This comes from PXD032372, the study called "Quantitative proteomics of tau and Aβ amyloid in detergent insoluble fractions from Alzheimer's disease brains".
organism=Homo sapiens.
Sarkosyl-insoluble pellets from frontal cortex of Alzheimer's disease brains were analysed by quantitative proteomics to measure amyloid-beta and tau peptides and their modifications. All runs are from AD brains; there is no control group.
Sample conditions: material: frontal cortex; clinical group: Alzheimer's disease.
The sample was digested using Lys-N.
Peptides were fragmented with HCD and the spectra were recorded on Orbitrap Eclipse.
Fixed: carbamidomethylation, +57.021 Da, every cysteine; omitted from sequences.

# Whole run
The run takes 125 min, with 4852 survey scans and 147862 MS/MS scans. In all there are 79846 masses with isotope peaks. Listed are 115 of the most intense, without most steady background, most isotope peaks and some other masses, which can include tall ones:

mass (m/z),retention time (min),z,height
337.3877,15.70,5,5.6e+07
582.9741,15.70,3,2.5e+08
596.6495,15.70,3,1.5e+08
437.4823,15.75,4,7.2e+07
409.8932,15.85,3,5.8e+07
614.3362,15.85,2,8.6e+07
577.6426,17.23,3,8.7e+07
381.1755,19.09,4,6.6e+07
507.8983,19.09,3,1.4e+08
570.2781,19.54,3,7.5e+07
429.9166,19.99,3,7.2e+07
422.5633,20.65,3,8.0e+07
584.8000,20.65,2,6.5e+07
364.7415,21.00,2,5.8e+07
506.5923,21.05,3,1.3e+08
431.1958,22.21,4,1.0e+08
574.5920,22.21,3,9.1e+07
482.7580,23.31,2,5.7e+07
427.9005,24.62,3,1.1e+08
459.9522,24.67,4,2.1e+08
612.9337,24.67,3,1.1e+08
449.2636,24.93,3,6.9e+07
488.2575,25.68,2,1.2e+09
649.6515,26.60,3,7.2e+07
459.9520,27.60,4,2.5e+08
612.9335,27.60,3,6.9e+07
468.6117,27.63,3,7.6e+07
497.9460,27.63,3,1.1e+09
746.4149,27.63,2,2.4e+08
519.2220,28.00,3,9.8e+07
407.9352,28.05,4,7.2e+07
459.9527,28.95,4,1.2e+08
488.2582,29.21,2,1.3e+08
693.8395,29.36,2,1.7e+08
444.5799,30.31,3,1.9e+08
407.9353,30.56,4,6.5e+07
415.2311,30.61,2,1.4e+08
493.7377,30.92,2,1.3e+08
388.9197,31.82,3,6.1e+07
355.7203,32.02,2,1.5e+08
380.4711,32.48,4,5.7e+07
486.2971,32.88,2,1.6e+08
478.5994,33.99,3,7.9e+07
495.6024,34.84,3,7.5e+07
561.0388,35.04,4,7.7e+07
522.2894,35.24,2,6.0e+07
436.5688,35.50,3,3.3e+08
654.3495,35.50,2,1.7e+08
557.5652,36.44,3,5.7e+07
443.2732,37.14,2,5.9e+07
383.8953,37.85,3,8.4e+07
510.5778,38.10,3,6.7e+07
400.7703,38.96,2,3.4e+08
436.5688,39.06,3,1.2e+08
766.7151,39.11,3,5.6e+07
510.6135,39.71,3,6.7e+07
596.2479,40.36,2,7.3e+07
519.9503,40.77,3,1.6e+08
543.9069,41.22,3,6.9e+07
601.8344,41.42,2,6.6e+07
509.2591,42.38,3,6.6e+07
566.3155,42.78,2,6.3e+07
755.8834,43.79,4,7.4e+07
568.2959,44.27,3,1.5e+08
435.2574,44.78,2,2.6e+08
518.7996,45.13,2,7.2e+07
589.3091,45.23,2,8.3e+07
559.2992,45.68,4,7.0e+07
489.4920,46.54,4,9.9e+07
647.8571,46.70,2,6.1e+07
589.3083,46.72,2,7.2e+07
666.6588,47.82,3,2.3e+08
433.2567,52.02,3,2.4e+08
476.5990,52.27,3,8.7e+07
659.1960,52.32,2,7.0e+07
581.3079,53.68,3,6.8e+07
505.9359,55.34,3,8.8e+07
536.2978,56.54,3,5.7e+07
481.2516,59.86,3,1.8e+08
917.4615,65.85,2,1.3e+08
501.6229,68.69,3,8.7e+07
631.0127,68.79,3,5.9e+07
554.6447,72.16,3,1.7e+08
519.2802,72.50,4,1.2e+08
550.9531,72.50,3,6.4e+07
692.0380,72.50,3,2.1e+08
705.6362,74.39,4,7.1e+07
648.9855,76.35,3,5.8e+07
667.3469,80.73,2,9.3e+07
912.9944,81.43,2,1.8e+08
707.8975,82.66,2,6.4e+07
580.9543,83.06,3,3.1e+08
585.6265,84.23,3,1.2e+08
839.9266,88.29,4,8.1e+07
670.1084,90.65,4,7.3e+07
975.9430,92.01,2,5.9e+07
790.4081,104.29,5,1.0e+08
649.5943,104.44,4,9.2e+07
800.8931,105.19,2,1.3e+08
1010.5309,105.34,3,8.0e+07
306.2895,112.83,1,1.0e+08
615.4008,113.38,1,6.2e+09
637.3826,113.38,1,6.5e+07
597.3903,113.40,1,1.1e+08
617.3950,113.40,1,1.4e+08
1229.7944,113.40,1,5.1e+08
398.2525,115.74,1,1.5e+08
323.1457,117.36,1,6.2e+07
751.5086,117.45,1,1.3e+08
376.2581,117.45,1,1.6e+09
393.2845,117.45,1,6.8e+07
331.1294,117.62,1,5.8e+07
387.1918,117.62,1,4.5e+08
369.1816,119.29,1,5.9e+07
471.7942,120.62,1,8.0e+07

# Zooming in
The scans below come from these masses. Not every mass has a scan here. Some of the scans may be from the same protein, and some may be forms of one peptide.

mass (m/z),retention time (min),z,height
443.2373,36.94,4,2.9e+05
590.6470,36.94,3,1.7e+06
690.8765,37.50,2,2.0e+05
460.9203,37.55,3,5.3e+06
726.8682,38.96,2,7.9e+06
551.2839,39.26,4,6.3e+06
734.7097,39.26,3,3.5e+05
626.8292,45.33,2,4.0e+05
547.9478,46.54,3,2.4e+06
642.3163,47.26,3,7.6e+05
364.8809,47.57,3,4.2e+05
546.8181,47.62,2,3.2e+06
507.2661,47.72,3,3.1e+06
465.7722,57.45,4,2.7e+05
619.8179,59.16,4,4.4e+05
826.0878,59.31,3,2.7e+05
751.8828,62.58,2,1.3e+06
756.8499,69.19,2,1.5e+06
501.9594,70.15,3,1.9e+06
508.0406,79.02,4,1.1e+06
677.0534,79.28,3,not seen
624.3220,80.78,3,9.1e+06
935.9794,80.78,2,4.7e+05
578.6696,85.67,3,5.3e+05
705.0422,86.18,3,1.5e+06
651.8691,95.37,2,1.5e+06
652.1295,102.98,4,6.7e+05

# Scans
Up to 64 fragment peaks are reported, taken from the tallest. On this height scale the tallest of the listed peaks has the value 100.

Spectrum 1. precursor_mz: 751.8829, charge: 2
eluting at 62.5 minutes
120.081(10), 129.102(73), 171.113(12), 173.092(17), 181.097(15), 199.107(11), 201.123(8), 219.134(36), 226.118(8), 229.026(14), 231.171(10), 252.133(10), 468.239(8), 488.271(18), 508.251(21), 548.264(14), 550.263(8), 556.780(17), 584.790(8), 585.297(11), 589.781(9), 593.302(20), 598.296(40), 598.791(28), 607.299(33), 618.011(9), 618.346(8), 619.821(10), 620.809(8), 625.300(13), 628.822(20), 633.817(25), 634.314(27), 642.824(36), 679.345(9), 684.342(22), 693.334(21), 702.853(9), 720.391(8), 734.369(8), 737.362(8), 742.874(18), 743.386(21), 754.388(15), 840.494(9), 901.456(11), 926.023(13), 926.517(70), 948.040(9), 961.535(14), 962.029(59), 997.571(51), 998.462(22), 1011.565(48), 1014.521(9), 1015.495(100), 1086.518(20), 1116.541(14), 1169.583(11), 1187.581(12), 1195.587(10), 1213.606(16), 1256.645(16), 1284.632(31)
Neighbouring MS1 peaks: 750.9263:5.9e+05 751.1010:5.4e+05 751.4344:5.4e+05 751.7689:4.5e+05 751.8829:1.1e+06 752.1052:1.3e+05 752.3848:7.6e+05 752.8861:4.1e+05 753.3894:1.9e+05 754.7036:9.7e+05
Labelled peaks: 219.134 y2; 488.271 y5; 226.118 b2; 754.388 b7; 901.456 b8; 1015.495 b9; 508.251 b9 2+; 556.780 b10 2+; 1213.606 b11; 607.299 b11 2+; 1284.632 b12; 642.824 b12 2+; 693.334 b13 2+; 201.123 y2-H2O; 585.297 y6-NH3; 737.362 b7-NH3; 998.462 b9-NH3; 548.264 b10-NH3 2+; 1195.587 b11-H2O; 598.296 b11-H2O 2+; 598.791 b11-NH3 2+; 633.817 b12-H2O 2+; 634.314 b12-NH3 2+; 684.342 b13-H2O 2+; 1256.645 a12; 742.874 precursor-H2O 2+; 171.113 GL internal; 173.092 TA internal; 181.097 PT-H2O internal; 199.107 PT internal; 120.081 F immonium
Matches: {"KN(-17.03)GLSRDFNPTATV": 0.65}
Protein: Hexokinase-1 (HK1, P19367), if the peptide is right

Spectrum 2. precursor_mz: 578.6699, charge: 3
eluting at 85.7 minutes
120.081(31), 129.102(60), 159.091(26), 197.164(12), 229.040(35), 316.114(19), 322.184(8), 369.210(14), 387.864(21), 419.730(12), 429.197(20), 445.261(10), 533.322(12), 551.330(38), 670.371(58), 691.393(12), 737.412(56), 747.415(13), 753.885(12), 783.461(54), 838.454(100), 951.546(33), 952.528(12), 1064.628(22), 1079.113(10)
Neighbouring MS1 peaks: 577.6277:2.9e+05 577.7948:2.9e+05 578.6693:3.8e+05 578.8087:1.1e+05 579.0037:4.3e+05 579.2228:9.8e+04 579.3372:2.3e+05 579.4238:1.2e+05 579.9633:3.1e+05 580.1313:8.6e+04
Labelled peaks: 322.184 y2; 551.330 y4; 737.412 y5; 369.210 y5 2+; 838.454 y6; 419.730 y6 2+; 951.546 y7; 1064.628 y8; 670.371 b6; 783.461 b7; 533.322 y4-H2O; 316.114 DEA internal; 429.197 IDEA internal; 120.081 F immonium; 159.091 W immonium
Matches: {"KIDEAILITWTKRF": 0.90}
Protein: Hexokinase-1 (HK1, P19367)

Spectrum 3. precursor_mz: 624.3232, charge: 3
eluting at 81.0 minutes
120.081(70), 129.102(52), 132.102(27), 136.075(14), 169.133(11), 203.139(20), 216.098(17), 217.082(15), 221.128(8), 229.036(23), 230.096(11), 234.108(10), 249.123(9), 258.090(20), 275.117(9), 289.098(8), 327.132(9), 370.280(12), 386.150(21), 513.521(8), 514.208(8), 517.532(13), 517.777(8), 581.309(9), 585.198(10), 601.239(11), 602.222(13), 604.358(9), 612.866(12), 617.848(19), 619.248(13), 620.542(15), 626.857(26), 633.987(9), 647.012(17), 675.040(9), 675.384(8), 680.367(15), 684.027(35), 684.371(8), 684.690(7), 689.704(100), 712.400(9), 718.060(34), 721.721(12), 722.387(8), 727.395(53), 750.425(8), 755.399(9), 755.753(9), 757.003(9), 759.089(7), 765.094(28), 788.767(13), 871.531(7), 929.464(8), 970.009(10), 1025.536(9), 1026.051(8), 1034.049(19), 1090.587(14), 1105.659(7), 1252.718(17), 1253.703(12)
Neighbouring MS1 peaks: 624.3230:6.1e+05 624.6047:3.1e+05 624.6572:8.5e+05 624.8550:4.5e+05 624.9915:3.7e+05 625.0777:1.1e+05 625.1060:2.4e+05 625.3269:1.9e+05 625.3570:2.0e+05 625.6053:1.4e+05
Labelled peaks: 234.108 y2; 619.248 y5; 129.102 b2 2+; 370.280 b3; 871.531 b8; 1252.718 b11; 626.857 b11 2+; 675.384 b12 2+; 755.399 b13 2+; 216.098 y2-H2O; 217.082 y2-NH3; 601.239 y5-H2O; 602.222 y5-NH3; 617.848 b11-H2O 2+; 386.150 PCQ internal; 514.208 PCQQ internal; 120.081 F immonium
Matches: {"KKLPVGFTFSFPCQQS": 0.99}
Protein: Hexokinase-1 (HK1, P19367)

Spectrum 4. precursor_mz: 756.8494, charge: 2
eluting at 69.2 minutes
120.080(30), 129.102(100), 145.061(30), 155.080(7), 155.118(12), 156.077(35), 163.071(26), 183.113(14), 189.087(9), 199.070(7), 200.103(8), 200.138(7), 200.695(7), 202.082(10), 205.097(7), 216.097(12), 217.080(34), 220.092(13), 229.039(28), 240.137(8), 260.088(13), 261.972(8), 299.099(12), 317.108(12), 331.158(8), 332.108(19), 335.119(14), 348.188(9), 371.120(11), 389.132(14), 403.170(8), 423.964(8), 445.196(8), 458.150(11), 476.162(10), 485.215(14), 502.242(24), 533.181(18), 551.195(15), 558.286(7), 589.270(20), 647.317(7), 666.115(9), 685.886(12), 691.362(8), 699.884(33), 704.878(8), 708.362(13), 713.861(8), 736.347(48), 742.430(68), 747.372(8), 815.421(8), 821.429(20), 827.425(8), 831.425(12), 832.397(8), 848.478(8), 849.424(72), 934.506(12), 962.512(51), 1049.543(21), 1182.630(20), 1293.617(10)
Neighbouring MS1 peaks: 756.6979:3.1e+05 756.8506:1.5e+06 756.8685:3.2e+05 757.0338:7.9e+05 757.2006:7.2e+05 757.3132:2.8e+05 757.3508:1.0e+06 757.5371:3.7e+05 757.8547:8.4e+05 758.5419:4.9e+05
Labelled peaks: 163.071 y2; 220.092 y3; 335.119 y4; 551.195 y6; 403.170 b3; 502.242 b4; 589.270 b5; 736.347 b6; 849.424 b7; 962.512 b8; 1049.543 b9; 1293.617 b11; 647.317 b11 2+; 145.061 y2-H2O; 202.082 y3-H2O; 317.108 y4-H2O; 533.181 y6-H2O; 485.215 b4-NH3; 831.425 b7-H2O; 832.397 b7-NH3; 821.429 a7; 189.087 SE-CO internal; 199.070 SE-H2O internal; 217.080 SE internal; 260.088 DGS internal; 332.108 SED internal; 389.132 SEDG internal; 120.080 F immonium
Matches: {"KCNVSFLLSEDGSG": 0.99}
Protein: Hexokinase-1 (HK1, P19367)

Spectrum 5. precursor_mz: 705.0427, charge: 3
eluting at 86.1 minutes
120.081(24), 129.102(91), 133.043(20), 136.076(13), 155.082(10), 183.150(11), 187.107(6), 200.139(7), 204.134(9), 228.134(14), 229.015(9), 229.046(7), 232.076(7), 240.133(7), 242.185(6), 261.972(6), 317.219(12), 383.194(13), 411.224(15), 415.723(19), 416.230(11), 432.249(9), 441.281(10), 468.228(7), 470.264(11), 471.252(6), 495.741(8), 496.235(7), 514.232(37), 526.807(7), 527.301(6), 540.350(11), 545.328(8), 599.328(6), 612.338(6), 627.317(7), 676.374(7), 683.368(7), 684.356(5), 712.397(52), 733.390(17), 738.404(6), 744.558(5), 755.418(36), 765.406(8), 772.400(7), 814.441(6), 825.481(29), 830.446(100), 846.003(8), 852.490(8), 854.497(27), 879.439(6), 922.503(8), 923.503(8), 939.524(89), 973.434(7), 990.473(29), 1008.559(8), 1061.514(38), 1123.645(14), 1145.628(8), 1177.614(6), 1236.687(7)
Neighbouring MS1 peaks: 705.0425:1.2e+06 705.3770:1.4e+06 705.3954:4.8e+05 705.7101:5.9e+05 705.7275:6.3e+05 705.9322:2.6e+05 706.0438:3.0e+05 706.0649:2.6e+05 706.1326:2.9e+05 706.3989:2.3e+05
Labelled peaks: 204.134 y2; 317.219 y3; 432.249 y4; 545.328 y5; 676.374 y6; 733.390 y7; 830.446 y8; 415.723 y8 2+; 990.473 y9; 495.741 y9 2+; 1061.514 y10; 441.281 b4; 540.350 b5; 712.397 b7; 825.481 b8; 939.524 b9; 470.264 b9 2+; 526.807 b10 2+; 1123.645 b11; 187.107 y2-NH3; 240.133 b2-NH3; 120.081 b2-H2O 2+; 922.503 b9-NH3; 155.082 PG internal; 200.139 IN-CO internal; 228.134 IN internal; 232.076 AC internal; 242.185 LK internal; 514.232 PGMLD internal; 627.317 PGMLDL internal; 133.043 C(cam) immonium; 923.503 b9-NH3 isotope
Matches: {"KQAIVGDINIACPGMLDLKG": 0.99}
Protein: Acyl-CoA-binding domain-containing protein 7 (ACBD7, Q8N6N7)

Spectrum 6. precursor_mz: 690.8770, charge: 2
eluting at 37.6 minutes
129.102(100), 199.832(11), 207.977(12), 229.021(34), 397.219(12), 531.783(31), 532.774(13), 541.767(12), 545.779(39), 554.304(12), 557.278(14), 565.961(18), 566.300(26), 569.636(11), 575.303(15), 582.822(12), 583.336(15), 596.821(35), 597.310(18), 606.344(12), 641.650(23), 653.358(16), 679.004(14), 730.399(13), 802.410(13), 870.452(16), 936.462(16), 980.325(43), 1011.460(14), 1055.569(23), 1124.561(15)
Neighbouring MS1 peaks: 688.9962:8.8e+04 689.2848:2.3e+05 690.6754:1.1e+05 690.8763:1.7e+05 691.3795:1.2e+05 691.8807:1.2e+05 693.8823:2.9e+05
Labelled peaks: 397.219 y4; 597.310 y6; 1011.460 y10; 1124.561 y11; 1055.569 b10; 596.821 b11 2+; 653.358 b12 2+
Matches: {"KKLDEAVAEAHLG": 0.99}
Protein: Adenosylhomocysteinase (AHCY, P23526)

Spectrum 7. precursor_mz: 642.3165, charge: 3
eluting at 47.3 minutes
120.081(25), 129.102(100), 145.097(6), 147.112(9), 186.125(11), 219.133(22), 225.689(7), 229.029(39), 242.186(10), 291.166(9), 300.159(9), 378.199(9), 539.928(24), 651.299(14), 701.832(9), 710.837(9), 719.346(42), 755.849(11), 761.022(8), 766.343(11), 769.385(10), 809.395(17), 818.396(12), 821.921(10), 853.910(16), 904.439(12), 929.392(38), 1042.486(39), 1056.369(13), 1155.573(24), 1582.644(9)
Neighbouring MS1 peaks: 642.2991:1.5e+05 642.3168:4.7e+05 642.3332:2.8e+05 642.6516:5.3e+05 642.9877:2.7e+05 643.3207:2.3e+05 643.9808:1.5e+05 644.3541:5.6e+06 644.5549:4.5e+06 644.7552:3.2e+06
Labelled peaks: 219.133 y2; 818.396 b7; 719.346 b12 2+; 853.910 b15 2+; 904.439 b16 2+; 710.837 b12-NH3 2+; 809.395 b14-H2O 2+; 120.081 F immonium
Matches: {"KEM(+15.99)KN(+0.98)GLSRDFNPTATV": 0.65, "KEM(+15.99)KNGLSRDFN(+0.98)PTATV": 0.20}
Protein: Hexokinase-1 (HK1, P19367)

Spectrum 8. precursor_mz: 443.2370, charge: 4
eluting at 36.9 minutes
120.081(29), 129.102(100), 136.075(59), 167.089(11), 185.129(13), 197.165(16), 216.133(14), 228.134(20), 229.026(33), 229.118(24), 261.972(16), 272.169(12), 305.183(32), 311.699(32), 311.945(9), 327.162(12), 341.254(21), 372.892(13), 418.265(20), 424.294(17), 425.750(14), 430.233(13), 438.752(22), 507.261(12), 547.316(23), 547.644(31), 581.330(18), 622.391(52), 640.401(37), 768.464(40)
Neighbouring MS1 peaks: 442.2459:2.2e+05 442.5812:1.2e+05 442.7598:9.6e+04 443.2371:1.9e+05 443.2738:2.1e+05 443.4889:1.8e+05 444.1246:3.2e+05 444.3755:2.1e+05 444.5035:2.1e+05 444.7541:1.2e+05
Labelled peaks: 305.183 y3; 418.265 y4; 581.330 y5; 129.102 b2 2+; 430.233 b8 2+; 507.261 b10-H2O 2+; 136.075 Y immonium
Matches: {"KKGLSTEDATSAYISKA": 0.90}
Protein: Acyl-CoA-binding domain-containing protein 7 (ACBD7, Q8N6N7)

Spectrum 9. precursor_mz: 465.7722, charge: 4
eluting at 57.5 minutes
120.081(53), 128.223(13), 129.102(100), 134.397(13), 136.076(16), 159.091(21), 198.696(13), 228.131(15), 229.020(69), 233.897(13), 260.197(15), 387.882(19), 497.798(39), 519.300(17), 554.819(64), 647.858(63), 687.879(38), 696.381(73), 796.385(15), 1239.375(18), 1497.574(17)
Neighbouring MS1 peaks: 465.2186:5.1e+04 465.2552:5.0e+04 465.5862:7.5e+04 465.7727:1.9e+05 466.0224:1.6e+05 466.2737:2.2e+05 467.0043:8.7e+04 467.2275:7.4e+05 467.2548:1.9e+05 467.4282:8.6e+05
Labelled peaks: 497.798 y8 2+; 554.819 y9 2+; 647.858 y10 2+; 696.381 y11 2+; 687.879 y11-NH3 2+; 159.091 W immonium
Matches: {"KLNIPWNHIRLQRTA": 0.90}
Protein: L-aminoadipate-semialdehyde dehydrogenase-phosphopantetheinyl transferase (AASDHPPT, Q9NRN7)

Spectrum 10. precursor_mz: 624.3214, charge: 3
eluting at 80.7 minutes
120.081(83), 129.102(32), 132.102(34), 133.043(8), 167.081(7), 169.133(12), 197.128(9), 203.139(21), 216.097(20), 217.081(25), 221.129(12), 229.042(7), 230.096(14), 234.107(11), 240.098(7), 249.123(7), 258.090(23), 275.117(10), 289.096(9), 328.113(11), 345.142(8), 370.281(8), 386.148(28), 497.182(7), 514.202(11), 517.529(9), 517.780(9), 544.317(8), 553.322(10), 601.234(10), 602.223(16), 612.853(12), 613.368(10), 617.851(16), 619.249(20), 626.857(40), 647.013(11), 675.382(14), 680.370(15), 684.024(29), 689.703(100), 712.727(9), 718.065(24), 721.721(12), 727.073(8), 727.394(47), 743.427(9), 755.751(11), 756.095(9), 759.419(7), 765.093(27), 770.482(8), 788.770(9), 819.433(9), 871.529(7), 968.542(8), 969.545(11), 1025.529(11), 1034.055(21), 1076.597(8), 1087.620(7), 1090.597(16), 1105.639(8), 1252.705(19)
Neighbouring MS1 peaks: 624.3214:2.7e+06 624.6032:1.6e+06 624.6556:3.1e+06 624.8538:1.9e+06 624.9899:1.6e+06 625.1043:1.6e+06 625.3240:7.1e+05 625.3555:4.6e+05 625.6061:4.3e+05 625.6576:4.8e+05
The same precursor as scan 3 and at about the same time. Shared peaks include scan 3's b2 2+, b3, b11, b11 2+, b12 2+, y2 and y5.
Labelled peaks: 234.107 y2; 619.249 y5; 129.102 b2 2+; 370.281 b3; 1105.639 b10; 553.322 b10 2+; 1252.705 b11; 626.857 b11 2+; 675.382 b12 2+; 819.433 b14 2+; 216.097 y2-H2O; 217.081 y2-NH3; 345.142 y3-NH3; 601.234 y5-H2O; 602.223 y5-NH3; 1087.620 b10-H2O; 544.317 b10-H2O 2+; 617.851 b11-H2O 2+; 386.148 PCQ internal; 120.081 F immonium; 133.043 C(cam) immonium
Matches: {"KKLPVGFTFSFPCQQS": 0.99}
Protein: Hexokinase-1 (HK1, P19367)

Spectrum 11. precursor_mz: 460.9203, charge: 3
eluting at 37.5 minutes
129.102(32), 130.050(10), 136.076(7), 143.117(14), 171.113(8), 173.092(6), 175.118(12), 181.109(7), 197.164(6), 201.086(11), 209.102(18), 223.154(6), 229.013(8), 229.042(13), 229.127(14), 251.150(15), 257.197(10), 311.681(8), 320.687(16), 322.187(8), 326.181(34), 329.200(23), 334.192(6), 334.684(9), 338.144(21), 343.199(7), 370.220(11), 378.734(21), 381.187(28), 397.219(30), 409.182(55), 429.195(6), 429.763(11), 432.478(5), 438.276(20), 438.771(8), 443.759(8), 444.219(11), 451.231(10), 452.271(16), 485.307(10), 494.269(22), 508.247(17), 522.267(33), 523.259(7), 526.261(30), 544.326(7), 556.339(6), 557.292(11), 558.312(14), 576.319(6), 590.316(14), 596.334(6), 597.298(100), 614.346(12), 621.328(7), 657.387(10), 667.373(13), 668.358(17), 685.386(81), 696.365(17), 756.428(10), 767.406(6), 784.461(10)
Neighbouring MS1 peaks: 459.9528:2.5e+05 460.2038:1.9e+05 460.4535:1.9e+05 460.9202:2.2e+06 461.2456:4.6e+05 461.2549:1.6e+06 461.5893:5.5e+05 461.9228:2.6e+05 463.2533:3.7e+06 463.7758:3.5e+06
Labelled peaks: 326.181 y3; 397.219 y4; 526.261 y5; 597.298 y6; 696.365 y7; 767.406 y8; 257.197 b2; 129.102 b2 2+; 485.307 b4; 614.346 b5; 685.386 b6; 343.199 b6 2+; 784.461 b7; 171.113 y2-H2O; 508.247 y5-H2O; 596.334 b5-H2O; 667.373 b6-H2O; 668.358 b6-NH3; 334.192 b6-H2O 2+; 334.684 b6-NH3 2+; 657.387 a6; 173.092 EA-CO internal; 181.109 AH-CO internal; 201.086 EA internal; 209.102 AH internal; 223.154 HL-CO internal; 251.150 HL internal; 322.187 AHL internal; 338.144 EAH internal; 409.182 AEAH internal; 429.195 LDEA internal; 451.231 EAHL internal
Matches: {"KKLDEAVAEAHLG": 0.99}
Protein: Adenosylhomocysteinase (AHCY, P23526)

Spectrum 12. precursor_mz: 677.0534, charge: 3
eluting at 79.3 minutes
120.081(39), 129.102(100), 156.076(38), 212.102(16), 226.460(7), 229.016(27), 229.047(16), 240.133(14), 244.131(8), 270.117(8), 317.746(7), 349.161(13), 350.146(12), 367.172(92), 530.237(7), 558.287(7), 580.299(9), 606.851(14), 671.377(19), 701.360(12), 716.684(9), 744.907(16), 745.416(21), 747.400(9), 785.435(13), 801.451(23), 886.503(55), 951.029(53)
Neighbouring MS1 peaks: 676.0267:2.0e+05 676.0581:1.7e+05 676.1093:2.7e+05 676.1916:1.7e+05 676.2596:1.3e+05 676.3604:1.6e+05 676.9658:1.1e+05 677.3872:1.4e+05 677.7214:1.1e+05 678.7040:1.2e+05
Labelled peaks: 886.503 y8; 606.851 y11 2+; 744.907 y13 2+; 801.451 y14 2+; 951.029 y17 2+; 671.377 b12 2+; 240.133 b2-H2O; 120.081 F immonium
Matches: {"KEGLLFEGRITPELLTRG": 0.90}
Protein: Hexokinase-1 (HK1, P19367)

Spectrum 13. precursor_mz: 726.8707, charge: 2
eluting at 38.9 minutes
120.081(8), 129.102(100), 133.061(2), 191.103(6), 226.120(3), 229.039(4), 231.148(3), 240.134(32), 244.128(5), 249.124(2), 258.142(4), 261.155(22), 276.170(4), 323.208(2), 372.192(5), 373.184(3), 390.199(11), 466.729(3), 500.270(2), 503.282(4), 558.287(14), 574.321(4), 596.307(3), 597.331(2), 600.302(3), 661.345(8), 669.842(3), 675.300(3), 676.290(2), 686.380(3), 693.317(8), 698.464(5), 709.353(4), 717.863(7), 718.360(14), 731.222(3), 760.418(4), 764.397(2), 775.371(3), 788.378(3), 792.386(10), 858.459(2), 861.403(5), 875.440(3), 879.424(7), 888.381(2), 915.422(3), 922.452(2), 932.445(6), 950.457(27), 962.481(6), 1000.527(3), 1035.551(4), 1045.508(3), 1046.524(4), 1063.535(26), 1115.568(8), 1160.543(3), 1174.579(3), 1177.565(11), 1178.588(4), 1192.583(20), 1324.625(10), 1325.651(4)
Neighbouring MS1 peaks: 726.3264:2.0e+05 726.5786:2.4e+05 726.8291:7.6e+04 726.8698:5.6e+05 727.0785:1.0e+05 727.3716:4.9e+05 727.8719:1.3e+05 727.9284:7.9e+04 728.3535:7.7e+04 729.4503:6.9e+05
Labelled peaks: 133.061 y1; 261.155 y2; 390.199 y3; 503.282 y4; 574.321 y5; 661.345 y6; 760.418 y7; 875.440 y8; 962.481 y9; 1177.565 y11; 1324.625 y12; 276.170 b2; 693.317 b6; 792.386 b7; 879.424 b8; 950.457 b9; 1063.535 b10; 1192.583 b11; 244.128 y2-NH3; 372.192 y3-H2O; 1045.508 y10-H2O; 1160.543 y11-NH3; 373.184 b3-NH3; 675.300 b6-H2O; 676.290 b6-NH3; 775.371 b7-NH3; 861.403 b8-H2O; 932.445 b9-H2O; 466.729 b9-H2O 2+; 1046.524 b10-NH3; 1174.579 b11-H2O; 764.397 a7; 1035.551 a10; 717.863 precursor-H2O 2+; 718.360 precursor-NH3 2+; 240.134 EK-H2O internal; 258.142 EK internal; 120.081 F immonium
Matches: {"KFNTSDVSAIEKN": 0.99}
Protein: Hexokinase-1 (HK1, P19367)

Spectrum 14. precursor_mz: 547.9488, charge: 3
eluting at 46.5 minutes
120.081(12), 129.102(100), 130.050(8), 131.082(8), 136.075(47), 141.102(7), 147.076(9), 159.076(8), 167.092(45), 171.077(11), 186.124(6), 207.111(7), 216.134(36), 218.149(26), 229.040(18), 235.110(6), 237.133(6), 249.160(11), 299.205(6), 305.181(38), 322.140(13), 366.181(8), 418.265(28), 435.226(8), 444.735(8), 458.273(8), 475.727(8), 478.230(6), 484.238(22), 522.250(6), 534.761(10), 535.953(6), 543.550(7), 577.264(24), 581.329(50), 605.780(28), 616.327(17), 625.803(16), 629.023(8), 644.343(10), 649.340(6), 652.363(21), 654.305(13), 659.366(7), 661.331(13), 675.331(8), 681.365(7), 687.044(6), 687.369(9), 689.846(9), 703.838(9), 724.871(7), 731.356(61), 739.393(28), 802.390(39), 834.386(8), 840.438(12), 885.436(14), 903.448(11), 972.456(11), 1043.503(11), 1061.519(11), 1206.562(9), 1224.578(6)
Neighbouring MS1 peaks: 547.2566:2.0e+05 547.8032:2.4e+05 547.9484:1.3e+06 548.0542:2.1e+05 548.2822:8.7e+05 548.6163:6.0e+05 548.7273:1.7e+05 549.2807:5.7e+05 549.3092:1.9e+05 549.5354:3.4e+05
Compared with scan 8, this peptide measures about 128.09 Da lighter. Shared peaks include that scan's y3, y4 and y5. Shifted by that mass, divided by the ion's charge: scan 8's b8 2+ to 366.181 (b7 2+ here).
Labelled peaks: 218.149 y2; 305.181 y3; 418.265 y4; 581.329 y5; 652.363 y6; 739.393 y7; 840.438 y8; 186.124 b2; 299.205 b3; 616.327 b6; 731.356 b7; 366.181 b7 2+; 802.390 b8; 903.448 b9; 1061.519 b11; 1224.578 b12; 141.102 b3-H2O 2+; 885.436 b9-H2O; 972.456 b10-H2O; 1043.503 b11-H2O; 522.250 b11-H2O 2+; 1206.562 b12-H2O; 703.838 b14-H2O 2+; 131.082 SA-CO internal; 159.076 SA internal; 216.134 SK internal; 322.140 SAY internal; 136.075 Y immonium
Matches: {"KGLSTEDATSAYISKA": 0.99}
Protein: Acyl-CoA-binding domain-containing protein 7 (ACBD7, Q8N6N7)

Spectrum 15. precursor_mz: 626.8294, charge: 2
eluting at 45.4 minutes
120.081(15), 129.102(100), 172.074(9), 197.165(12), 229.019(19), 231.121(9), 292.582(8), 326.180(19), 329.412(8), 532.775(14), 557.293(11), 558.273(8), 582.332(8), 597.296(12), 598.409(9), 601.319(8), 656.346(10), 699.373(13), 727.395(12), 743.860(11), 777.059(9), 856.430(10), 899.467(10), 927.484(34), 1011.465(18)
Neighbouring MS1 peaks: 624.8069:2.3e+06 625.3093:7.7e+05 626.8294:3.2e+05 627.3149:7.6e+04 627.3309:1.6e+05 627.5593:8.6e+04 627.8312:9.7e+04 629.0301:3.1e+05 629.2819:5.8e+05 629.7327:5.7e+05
Relative to scan 11, this peptide measures about 128.09 Da lighter. Recurring here: that scan's y3 and y6. Moved by the same mass: scan 11's b6 to 557.293 (b5 here).
Labelled peaks: 326.180 y3; 597.296 y6; 1011.465 y10; 557.293 b5; 727.395 b7; 856.430 b8; 927.484 b9; 532.775 b10 2+
Matches: {"KLDEAVAEAHLG": 0.99}
Protein: Adenosylhomocysteinase (AHCY, P23526)

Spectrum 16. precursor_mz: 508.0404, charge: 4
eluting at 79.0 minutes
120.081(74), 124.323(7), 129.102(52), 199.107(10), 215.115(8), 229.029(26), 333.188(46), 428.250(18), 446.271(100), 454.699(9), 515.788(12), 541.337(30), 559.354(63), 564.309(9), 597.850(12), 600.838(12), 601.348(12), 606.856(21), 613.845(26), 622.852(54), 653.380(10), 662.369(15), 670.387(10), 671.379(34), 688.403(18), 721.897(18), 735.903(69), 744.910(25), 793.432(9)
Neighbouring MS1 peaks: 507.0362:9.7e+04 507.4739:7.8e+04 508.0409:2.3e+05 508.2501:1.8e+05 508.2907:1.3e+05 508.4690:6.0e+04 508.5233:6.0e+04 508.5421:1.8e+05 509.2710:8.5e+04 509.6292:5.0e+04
Same neutral mass as scan 12, at another charge and at about the same time. Recurring here: that scan's b12 2+, y11 2+ and y13 2+.
Labelled peaks: 333.188 y3; 446.271 y4; 559.354 y5; 606.856 y11 2+; 744.910 y13 2+; 428.250 b4; 541.337 b5; 688.403 b6; 515.788 b9 2+; 622.852 b11 2+; 671.379 b12 2+; 735.903 b13 2+; 215.115 y2-NH3; 597.850 y11-H2O 2+; 670.387 b6-H2O; 613.845 b11-H2O 2+; 662.369 b12-H2O 2+; 199.107 TP internal; 120.081 F immonium
Matches: {"KEGLLFEGRITPELLTRG": 0.99}
Protein: Hexokinase-1 (HK1, P19367)

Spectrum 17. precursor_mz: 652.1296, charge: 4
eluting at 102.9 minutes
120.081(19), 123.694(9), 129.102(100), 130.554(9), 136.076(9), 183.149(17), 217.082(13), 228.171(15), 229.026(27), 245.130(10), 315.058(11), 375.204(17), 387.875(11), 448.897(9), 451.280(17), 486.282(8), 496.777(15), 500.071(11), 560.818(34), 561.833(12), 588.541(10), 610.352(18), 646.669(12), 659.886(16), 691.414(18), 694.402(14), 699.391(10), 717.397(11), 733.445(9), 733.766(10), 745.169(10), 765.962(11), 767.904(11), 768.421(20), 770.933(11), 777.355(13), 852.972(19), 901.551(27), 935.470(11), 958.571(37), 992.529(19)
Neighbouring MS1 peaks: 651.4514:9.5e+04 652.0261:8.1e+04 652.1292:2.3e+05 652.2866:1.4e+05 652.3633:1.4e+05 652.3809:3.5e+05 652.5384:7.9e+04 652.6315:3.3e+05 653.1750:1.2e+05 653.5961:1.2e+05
Labelled peaks: 691.414 y6; 901.551 y8; 451.280 y8 2+; 958.571 y9; 228.171 b2; 560.818 b10 2+; 610.352 b11 2+; 659.886 b12 2+; 852.972 b16 2+; 694.402 b13-H2O 2+; 375.204 VQF internal; 120.081 F immonium
Matches: {"KVPFIHVGNQVVSELGPIVQFVKA": 0.90}
Protein: Metaxin-2 (MTX2, O75431)

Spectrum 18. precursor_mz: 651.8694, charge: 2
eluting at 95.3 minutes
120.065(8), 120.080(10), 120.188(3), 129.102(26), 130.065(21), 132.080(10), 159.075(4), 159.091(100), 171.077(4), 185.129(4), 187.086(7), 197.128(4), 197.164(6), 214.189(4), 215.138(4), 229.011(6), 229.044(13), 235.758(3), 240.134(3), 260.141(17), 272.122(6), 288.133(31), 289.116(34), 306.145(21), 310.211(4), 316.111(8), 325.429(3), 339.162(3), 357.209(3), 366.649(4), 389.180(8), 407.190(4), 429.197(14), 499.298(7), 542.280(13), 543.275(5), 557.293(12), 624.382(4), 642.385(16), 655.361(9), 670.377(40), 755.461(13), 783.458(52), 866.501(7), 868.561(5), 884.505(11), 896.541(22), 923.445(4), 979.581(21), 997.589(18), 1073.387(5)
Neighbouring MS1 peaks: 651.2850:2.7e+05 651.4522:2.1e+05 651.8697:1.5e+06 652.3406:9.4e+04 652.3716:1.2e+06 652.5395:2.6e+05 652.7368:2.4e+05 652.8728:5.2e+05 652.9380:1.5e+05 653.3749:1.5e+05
Against scan 2, this peptide measures about 431.26 Da lighter. Shared peaks include scan 2's b6 and b7. Shifted by that mass: that scan's y4 to 120.065 (y1 here), y5 to 306.145 (y2 here), y6 to 407.190 (y3 here).
Labelled peaks: 120.065 y1; 306.145 y2; 407.190 y3; 357.209 b3; 557.293 b5; 670.377 b6; 783.458 b7; 896.541 b8; 997.589 b9; 499.298 b9 2+; 288.133 y2-H2O; 389.180 y3-H2O; 979.581 b9-H2O; 214.189 a2; 755.461 a7; 185.129 AI internal; 197.128 IT-H2O internal; 215.138 IT internal; 316.111 DEA internal; 429.197 IDEA internal; 159.091 W immonium
Matches: {"KIDEAILITWT": 0.99}
Protein: Hexokinase-1 (HK1, P19367)

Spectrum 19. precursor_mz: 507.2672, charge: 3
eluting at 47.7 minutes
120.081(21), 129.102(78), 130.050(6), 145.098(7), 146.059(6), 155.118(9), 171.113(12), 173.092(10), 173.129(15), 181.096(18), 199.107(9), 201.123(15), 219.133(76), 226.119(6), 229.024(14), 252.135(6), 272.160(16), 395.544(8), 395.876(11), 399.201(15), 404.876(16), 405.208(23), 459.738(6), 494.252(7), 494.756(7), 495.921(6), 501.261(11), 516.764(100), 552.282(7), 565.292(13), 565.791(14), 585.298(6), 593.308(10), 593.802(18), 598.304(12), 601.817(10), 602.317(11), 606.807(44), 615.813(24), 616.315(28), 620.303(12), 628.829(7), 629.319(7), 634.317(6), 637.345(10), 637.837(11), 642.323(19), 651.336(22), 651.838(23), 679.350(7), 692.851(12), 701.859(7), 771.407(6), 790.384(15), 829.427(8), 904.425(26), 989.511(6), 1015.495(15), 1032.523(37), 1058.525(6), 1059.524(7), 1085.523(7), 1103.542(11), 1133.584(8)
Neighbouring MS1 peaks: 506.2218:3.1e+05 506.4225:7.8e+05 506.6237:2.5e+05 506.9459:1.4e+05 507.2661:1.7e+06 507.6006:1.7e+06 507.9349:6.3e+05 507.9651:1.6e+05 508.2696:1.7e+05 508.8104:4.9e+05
Labelled peaks: 219.133 y2; 602.317 y6; 771.407 b7; 459.738 b8 2+; 1032.523 b9; 516.764 b9 2+; 565.292 b10 2+; 615.813 b11 2+; 651.336 b12 2+; 701.859 b13 2+; 201.123 y2-H2O; 272.160 y3-H2O; 585.298 y6-NH3; 601.817 y11-H2O 2+; 226.119 b2-NH3; 1015.495 b9-NH3; 606.807 b11-H2O 2+; 642.323 b12-H2O 2+; 692.851 b13-H2O 2+; 501.261 precursor-H2O 3+; 145.098 TA-CO internal; 171.113 GL internal; 173.092 TA internal; 181.096 PT-H2O internal; 199.107 PT internal; 120.081 F immonium; 565.791 b10 2+ isotope; 616.315 b11 2+ isotope; 651.838 b12 2+ isotope
Matches: {"KNGLSRDFNPTATV": 0.99}
Protein: Hexokinase-1 (HK1, P19367)

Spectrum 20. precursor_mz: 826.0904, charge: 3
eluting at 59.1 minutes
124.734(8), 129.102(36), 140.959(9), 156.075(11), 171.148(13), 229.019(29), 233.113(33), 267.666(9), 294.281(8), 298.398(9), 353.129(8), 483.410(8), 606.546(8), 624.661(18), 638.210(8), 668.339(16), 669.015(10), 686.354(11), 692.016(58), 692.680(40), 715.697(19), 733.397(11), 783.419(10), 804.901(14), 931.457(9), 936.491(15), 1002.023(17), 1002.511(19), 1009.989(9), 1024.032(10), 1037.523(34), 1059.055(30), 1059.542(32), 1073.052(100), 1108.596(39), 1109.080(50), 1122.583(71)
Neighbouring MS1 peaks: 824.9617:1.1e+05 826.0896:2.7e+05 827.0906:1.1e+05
Labelled peaks: 233.113 y2; 936.491 b18 2+; 1002.023 b19 2+; 1037.523 b20 2+; 1073.052 b21 2+; 1122.583 b22 2+
Matches: {"KTVCGVVSRRAAQLCGAGMAAVVD": 0.60}
Protein: Hexokinase-1 (HK1, P19367), if the peptide is right

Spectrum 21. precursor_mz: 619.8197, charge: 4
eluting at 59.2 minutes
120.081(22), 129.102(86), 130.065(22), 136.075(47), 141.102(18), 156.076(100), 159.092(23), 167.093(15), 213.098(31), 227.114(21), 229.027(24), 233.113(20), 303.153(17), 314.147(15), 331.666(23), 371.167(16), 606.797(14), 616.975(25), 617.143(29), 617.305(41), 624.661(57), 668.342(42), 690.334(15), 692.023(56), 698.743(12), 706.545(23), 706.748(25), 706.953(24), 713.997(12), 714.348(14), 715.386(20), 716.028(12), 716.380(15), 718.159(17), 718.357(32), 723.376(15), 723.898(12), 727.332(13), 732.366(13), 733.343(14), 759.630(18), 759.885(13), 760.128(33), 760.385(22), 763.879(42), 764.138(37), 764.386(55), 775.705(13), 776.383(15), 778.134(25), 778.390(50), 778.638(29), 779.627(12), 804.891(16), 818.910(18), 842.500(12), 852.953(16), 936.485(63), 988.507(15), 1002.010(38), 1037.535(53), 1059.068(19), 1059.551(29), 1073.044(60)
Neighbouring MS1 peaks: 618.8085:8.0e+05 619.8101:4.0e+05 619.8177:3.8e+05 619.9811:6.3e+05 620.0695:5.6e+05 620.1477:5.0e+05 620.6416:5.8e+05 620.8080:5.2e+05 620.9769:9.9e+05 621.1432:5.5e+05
Labelled peaks: 233.113 y2; 936.485 b18 2+; 624.661 b18 3+; 1002.010 b19 2+; 668.342 b19 3+; 1037.535 b20 2+; 692.023 b20 3+; 1073.044 b21 2+
Matches: {"KTVCGVVSRRAAQLCGAGMAAVVD": 0.90}
Protein: Hexokinase-1 (HK1, P19367)

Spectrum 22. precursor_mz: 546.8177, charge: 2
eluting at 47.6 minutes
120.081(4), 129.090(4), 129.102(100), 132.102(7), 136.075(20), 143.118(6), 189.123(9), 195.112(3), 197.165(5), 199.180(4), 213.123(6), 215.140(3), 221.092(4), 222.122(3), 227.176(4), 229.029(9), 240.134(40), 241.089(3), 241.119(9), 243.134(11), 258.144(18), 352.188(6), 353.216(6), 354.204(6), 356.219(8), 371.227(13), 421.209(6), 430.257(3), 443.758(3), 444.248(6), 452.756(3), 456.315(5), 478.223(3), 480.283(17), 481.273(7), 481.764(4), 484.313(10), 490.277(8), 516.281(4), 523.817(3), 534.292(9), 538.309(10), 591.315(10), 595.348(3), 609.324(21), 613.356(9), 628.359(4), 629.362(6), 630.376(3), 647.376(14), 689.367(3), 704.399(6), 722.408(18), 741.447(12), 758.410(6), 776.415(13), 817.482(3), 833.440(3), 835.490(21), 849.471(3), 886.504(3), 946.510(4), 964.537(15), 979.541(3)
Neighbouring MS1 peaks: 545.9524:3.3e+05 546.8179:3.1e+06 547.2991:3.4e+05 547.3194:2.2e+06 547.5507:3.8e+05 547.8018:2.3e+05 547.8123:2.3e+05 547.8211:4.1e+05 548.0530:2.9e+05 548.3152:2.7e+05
Labelled peaks: 132.102 y1; 189.123 y2; 352.188 y3; 480.283 y4; 609.324 y5; 722.408 y6; 835.490 y7; 964.537 y8; 258.144 b2; 371.227 b3; 484.313 b4; 613.356 b5; 741.447 b6; 452.756 b7 2+; 481.273 b8 2+; 591.315 y5-H2O; 704.399 y6-H2O; 817.482 y7-H2O; 946.510 y8-H2O; 240.134 b2-H2O; 241.119 b2-NH3; 353.216 b3-H2O; 354.204 b3-NH3; 595.348 b5-H2O; 886.504 b7-H2O; 443.758 b7-H2O 2+; 444.248 b7-NH3 2+; 456.315 a4; 538.309 precursor-NH3 2+; 199.180 LI-CO internal; 215.140 EL-CO internal; 221.092 YG internal; 227.176 LI internal; 243.134 EL internal; 356.219 ELI internal; 421.209 EKY internal; 534.292 IEKY internal; 136.075 Y immonium
Matches: {"KELIEKYGI": 0.99}
Protein: Acyl-CoA-binding domain-containing protein 7 (ACBD7, Q8N6N7)

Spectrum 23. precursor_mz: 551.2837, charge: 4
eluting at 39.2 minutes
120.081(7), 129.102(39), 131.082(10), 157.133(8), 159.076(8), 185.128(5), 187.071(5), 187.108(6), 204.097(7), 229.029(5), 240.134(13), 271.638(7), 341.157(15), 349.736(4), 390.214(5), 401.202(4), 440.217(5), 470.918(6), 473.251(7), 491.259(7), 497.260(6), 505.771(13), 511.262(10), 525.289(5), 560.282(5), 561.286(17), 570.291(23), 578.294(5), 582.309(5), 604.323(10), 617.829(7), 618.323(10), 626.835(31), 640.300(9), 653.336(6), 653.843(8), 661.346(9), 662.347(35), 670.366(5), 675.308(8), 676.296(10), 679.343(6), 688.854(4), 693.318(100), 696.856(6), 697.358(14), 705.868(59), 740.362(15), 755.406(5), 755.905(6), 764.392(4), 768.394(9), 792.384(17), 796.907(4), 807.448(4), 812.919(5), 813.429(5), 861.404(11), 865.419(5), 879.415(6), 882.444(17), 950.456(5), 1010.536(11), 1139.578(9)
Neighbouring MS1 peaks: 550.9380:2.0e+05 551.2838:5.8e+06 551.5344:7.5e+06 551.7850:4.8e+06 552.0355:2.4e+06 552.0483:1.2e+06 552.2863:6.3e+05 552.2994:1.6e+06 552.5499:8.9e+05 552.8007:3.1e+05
Against scan 13, this peptide measures about 749.38 Da heavier. Recurring here: scan 13's b6, b7, b8 and b9. Moved by the same mass: scan 13's y1 to 882.444 (y8 here), y2 to 1010.536 (y9 here), y3 to 1139.578 (y10 here).
Labelled peaks: 204.097 y2; 341.157 y3; 511.262 y5; 640.300 y6; 768.394 y7; 882.444 y8; 1010.536 y9; 505.771 y9 2+; 1139.578 y10; 570.291 y10 2+; 626.835 y11 2+; 662.347 y12 2+; 705.868 y13 2+; 470.918 y13 3+; 755.406 y14 2+; 812.919 y15 2+; 390.214 b3; 491.259 b4; 578.294 b5; 693.318 b6; 792.384 b7; 879.415 b8; 440.217 b8 2+; 950.456 b9; 187.071 y2-NH3; 865.419 y8-NH3; 497.260 y9-NH3 2+; 561.286 y10-H2O 2+; 617.829 y11-H2O 2+; 618.323 y11-NH3 2+; 653.843 y12-NH3 2+; 696.856 y13-H2O 2+; 697.358 y13-NH3 2+; 473.251 b4-H2O; 560.282 b5-H2O; 675.308 b6-H2O; 676.296 b6-NH3; 861.404 b8-H2O; 764.392 a7; 131.082 SA-CO internal; 157.133 AI-CO internal; 159.076 SA internal; 185.128 AI internal; 187.108 VS internal; 401.202 SAIE internal; 120.081 F immonium; 755.905 y14 2+ isotope
Matches: {"KFNTSDVSAIEKNKEGLHNA": 0.99}
Protein: Hexokinase-1 (HK1, P19367)

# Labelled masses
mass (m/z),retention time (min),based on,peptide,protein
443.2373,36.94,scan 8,KKGLSTEDATSAYISKA,ACBD7
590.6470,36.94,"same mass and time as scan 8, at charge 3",KKGLSTEDATSAYISKA,ACBD7
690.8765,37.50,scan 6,KKLDEAVAEAHLG,AHCY
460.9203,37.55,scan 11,KKLDEAVAEAHLG,AHCY
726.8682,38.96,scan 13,KFNTSDVSAIEKN,HK1
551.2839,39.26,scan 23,KFNTSDVSAIEKNKEGLHNA,HK1
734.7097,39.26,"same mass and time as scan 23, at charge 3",KFNTSDVSAIEKNKEGLHNA,HK1
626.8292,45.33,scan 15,KLDEAVAEAHLG,AHCY
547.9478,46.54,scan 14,KGLSTEDATSAYISKA,ACBD7
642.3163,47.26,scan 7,KEM(+15.99)KN(+0.98)GLSRDFNPTATV (site uncertain),HK1
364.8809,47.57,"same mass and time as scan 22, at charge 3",KELIEKYGI,ACBD7
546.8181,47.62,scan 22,KELIEKYGI,ACBD7
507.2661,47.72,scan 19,KNGLSRDFNPTATV,HK1
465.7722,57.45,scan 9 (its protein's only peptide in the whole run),KLNIPWNHIRLQRTA,AASDHPPT (rests on one peptide)
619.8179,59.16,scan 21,KTVCGVVSRRAAQLCGAGMAAVVD,HK1
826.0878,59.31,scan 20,KTVCGVVSRRAAQLCGAGMAAVVD (uncertain),"HK1, if the peptide is right"
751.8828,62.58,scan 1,KN(-17.03)GLSRDFNPTATV (uncertain),"HK1, if the peptide is right"
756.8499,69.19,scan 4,KCNVSFLLSEDGSG,HK1
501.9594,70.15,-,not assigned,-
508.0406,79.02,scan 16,KEGLLFEGRITPELLTRG,HK1
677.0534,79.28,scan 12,KEGLLFEGRITPELLTRG,HK1
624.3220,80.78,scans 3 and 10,KKLPVGFTFSFPCQQS,HK1
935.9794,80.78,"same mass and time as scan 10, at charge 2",KKLPVGFTFSFPCQQS,HK1
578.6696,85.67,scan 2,KIDEAILITWTKRF,HK1
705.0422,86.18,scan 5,KQAIVGDINIACPGMLDLKG,ACBD7
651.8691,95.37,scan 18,KIDEAILITWT,HK1
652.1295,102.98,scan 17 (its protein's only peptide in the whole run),KVPFIHVGNQVVSELGPIVQFVKA,MTX2 (rests on one peptide)

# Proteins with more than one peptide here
- Scans 2, 3, 4, 7, 10, 12, 13, 16, 18, 19, 21 and 23: 10 peptides of Hexokinase-1 (HK1, P19367). These scans cover residues 45-61, 146-175, 315-352, 820-843 and 885-898 of its 917 residues. Scans 1 and 20 may belong here too.
- Scans 5, 8, 14 and 22: 4 peptides of Acyl-CoA-binding domain-containing protein 7 (ACBD7, Q8N6N7). These scans cover residues 34-53 and 63-88 of its 88 residues.
- Scans 6, 11 and 15: 2 peptides of Adenosylhomocysteinase (AHCY, P23526). These scans cover residues 388-400 of its 432 residues.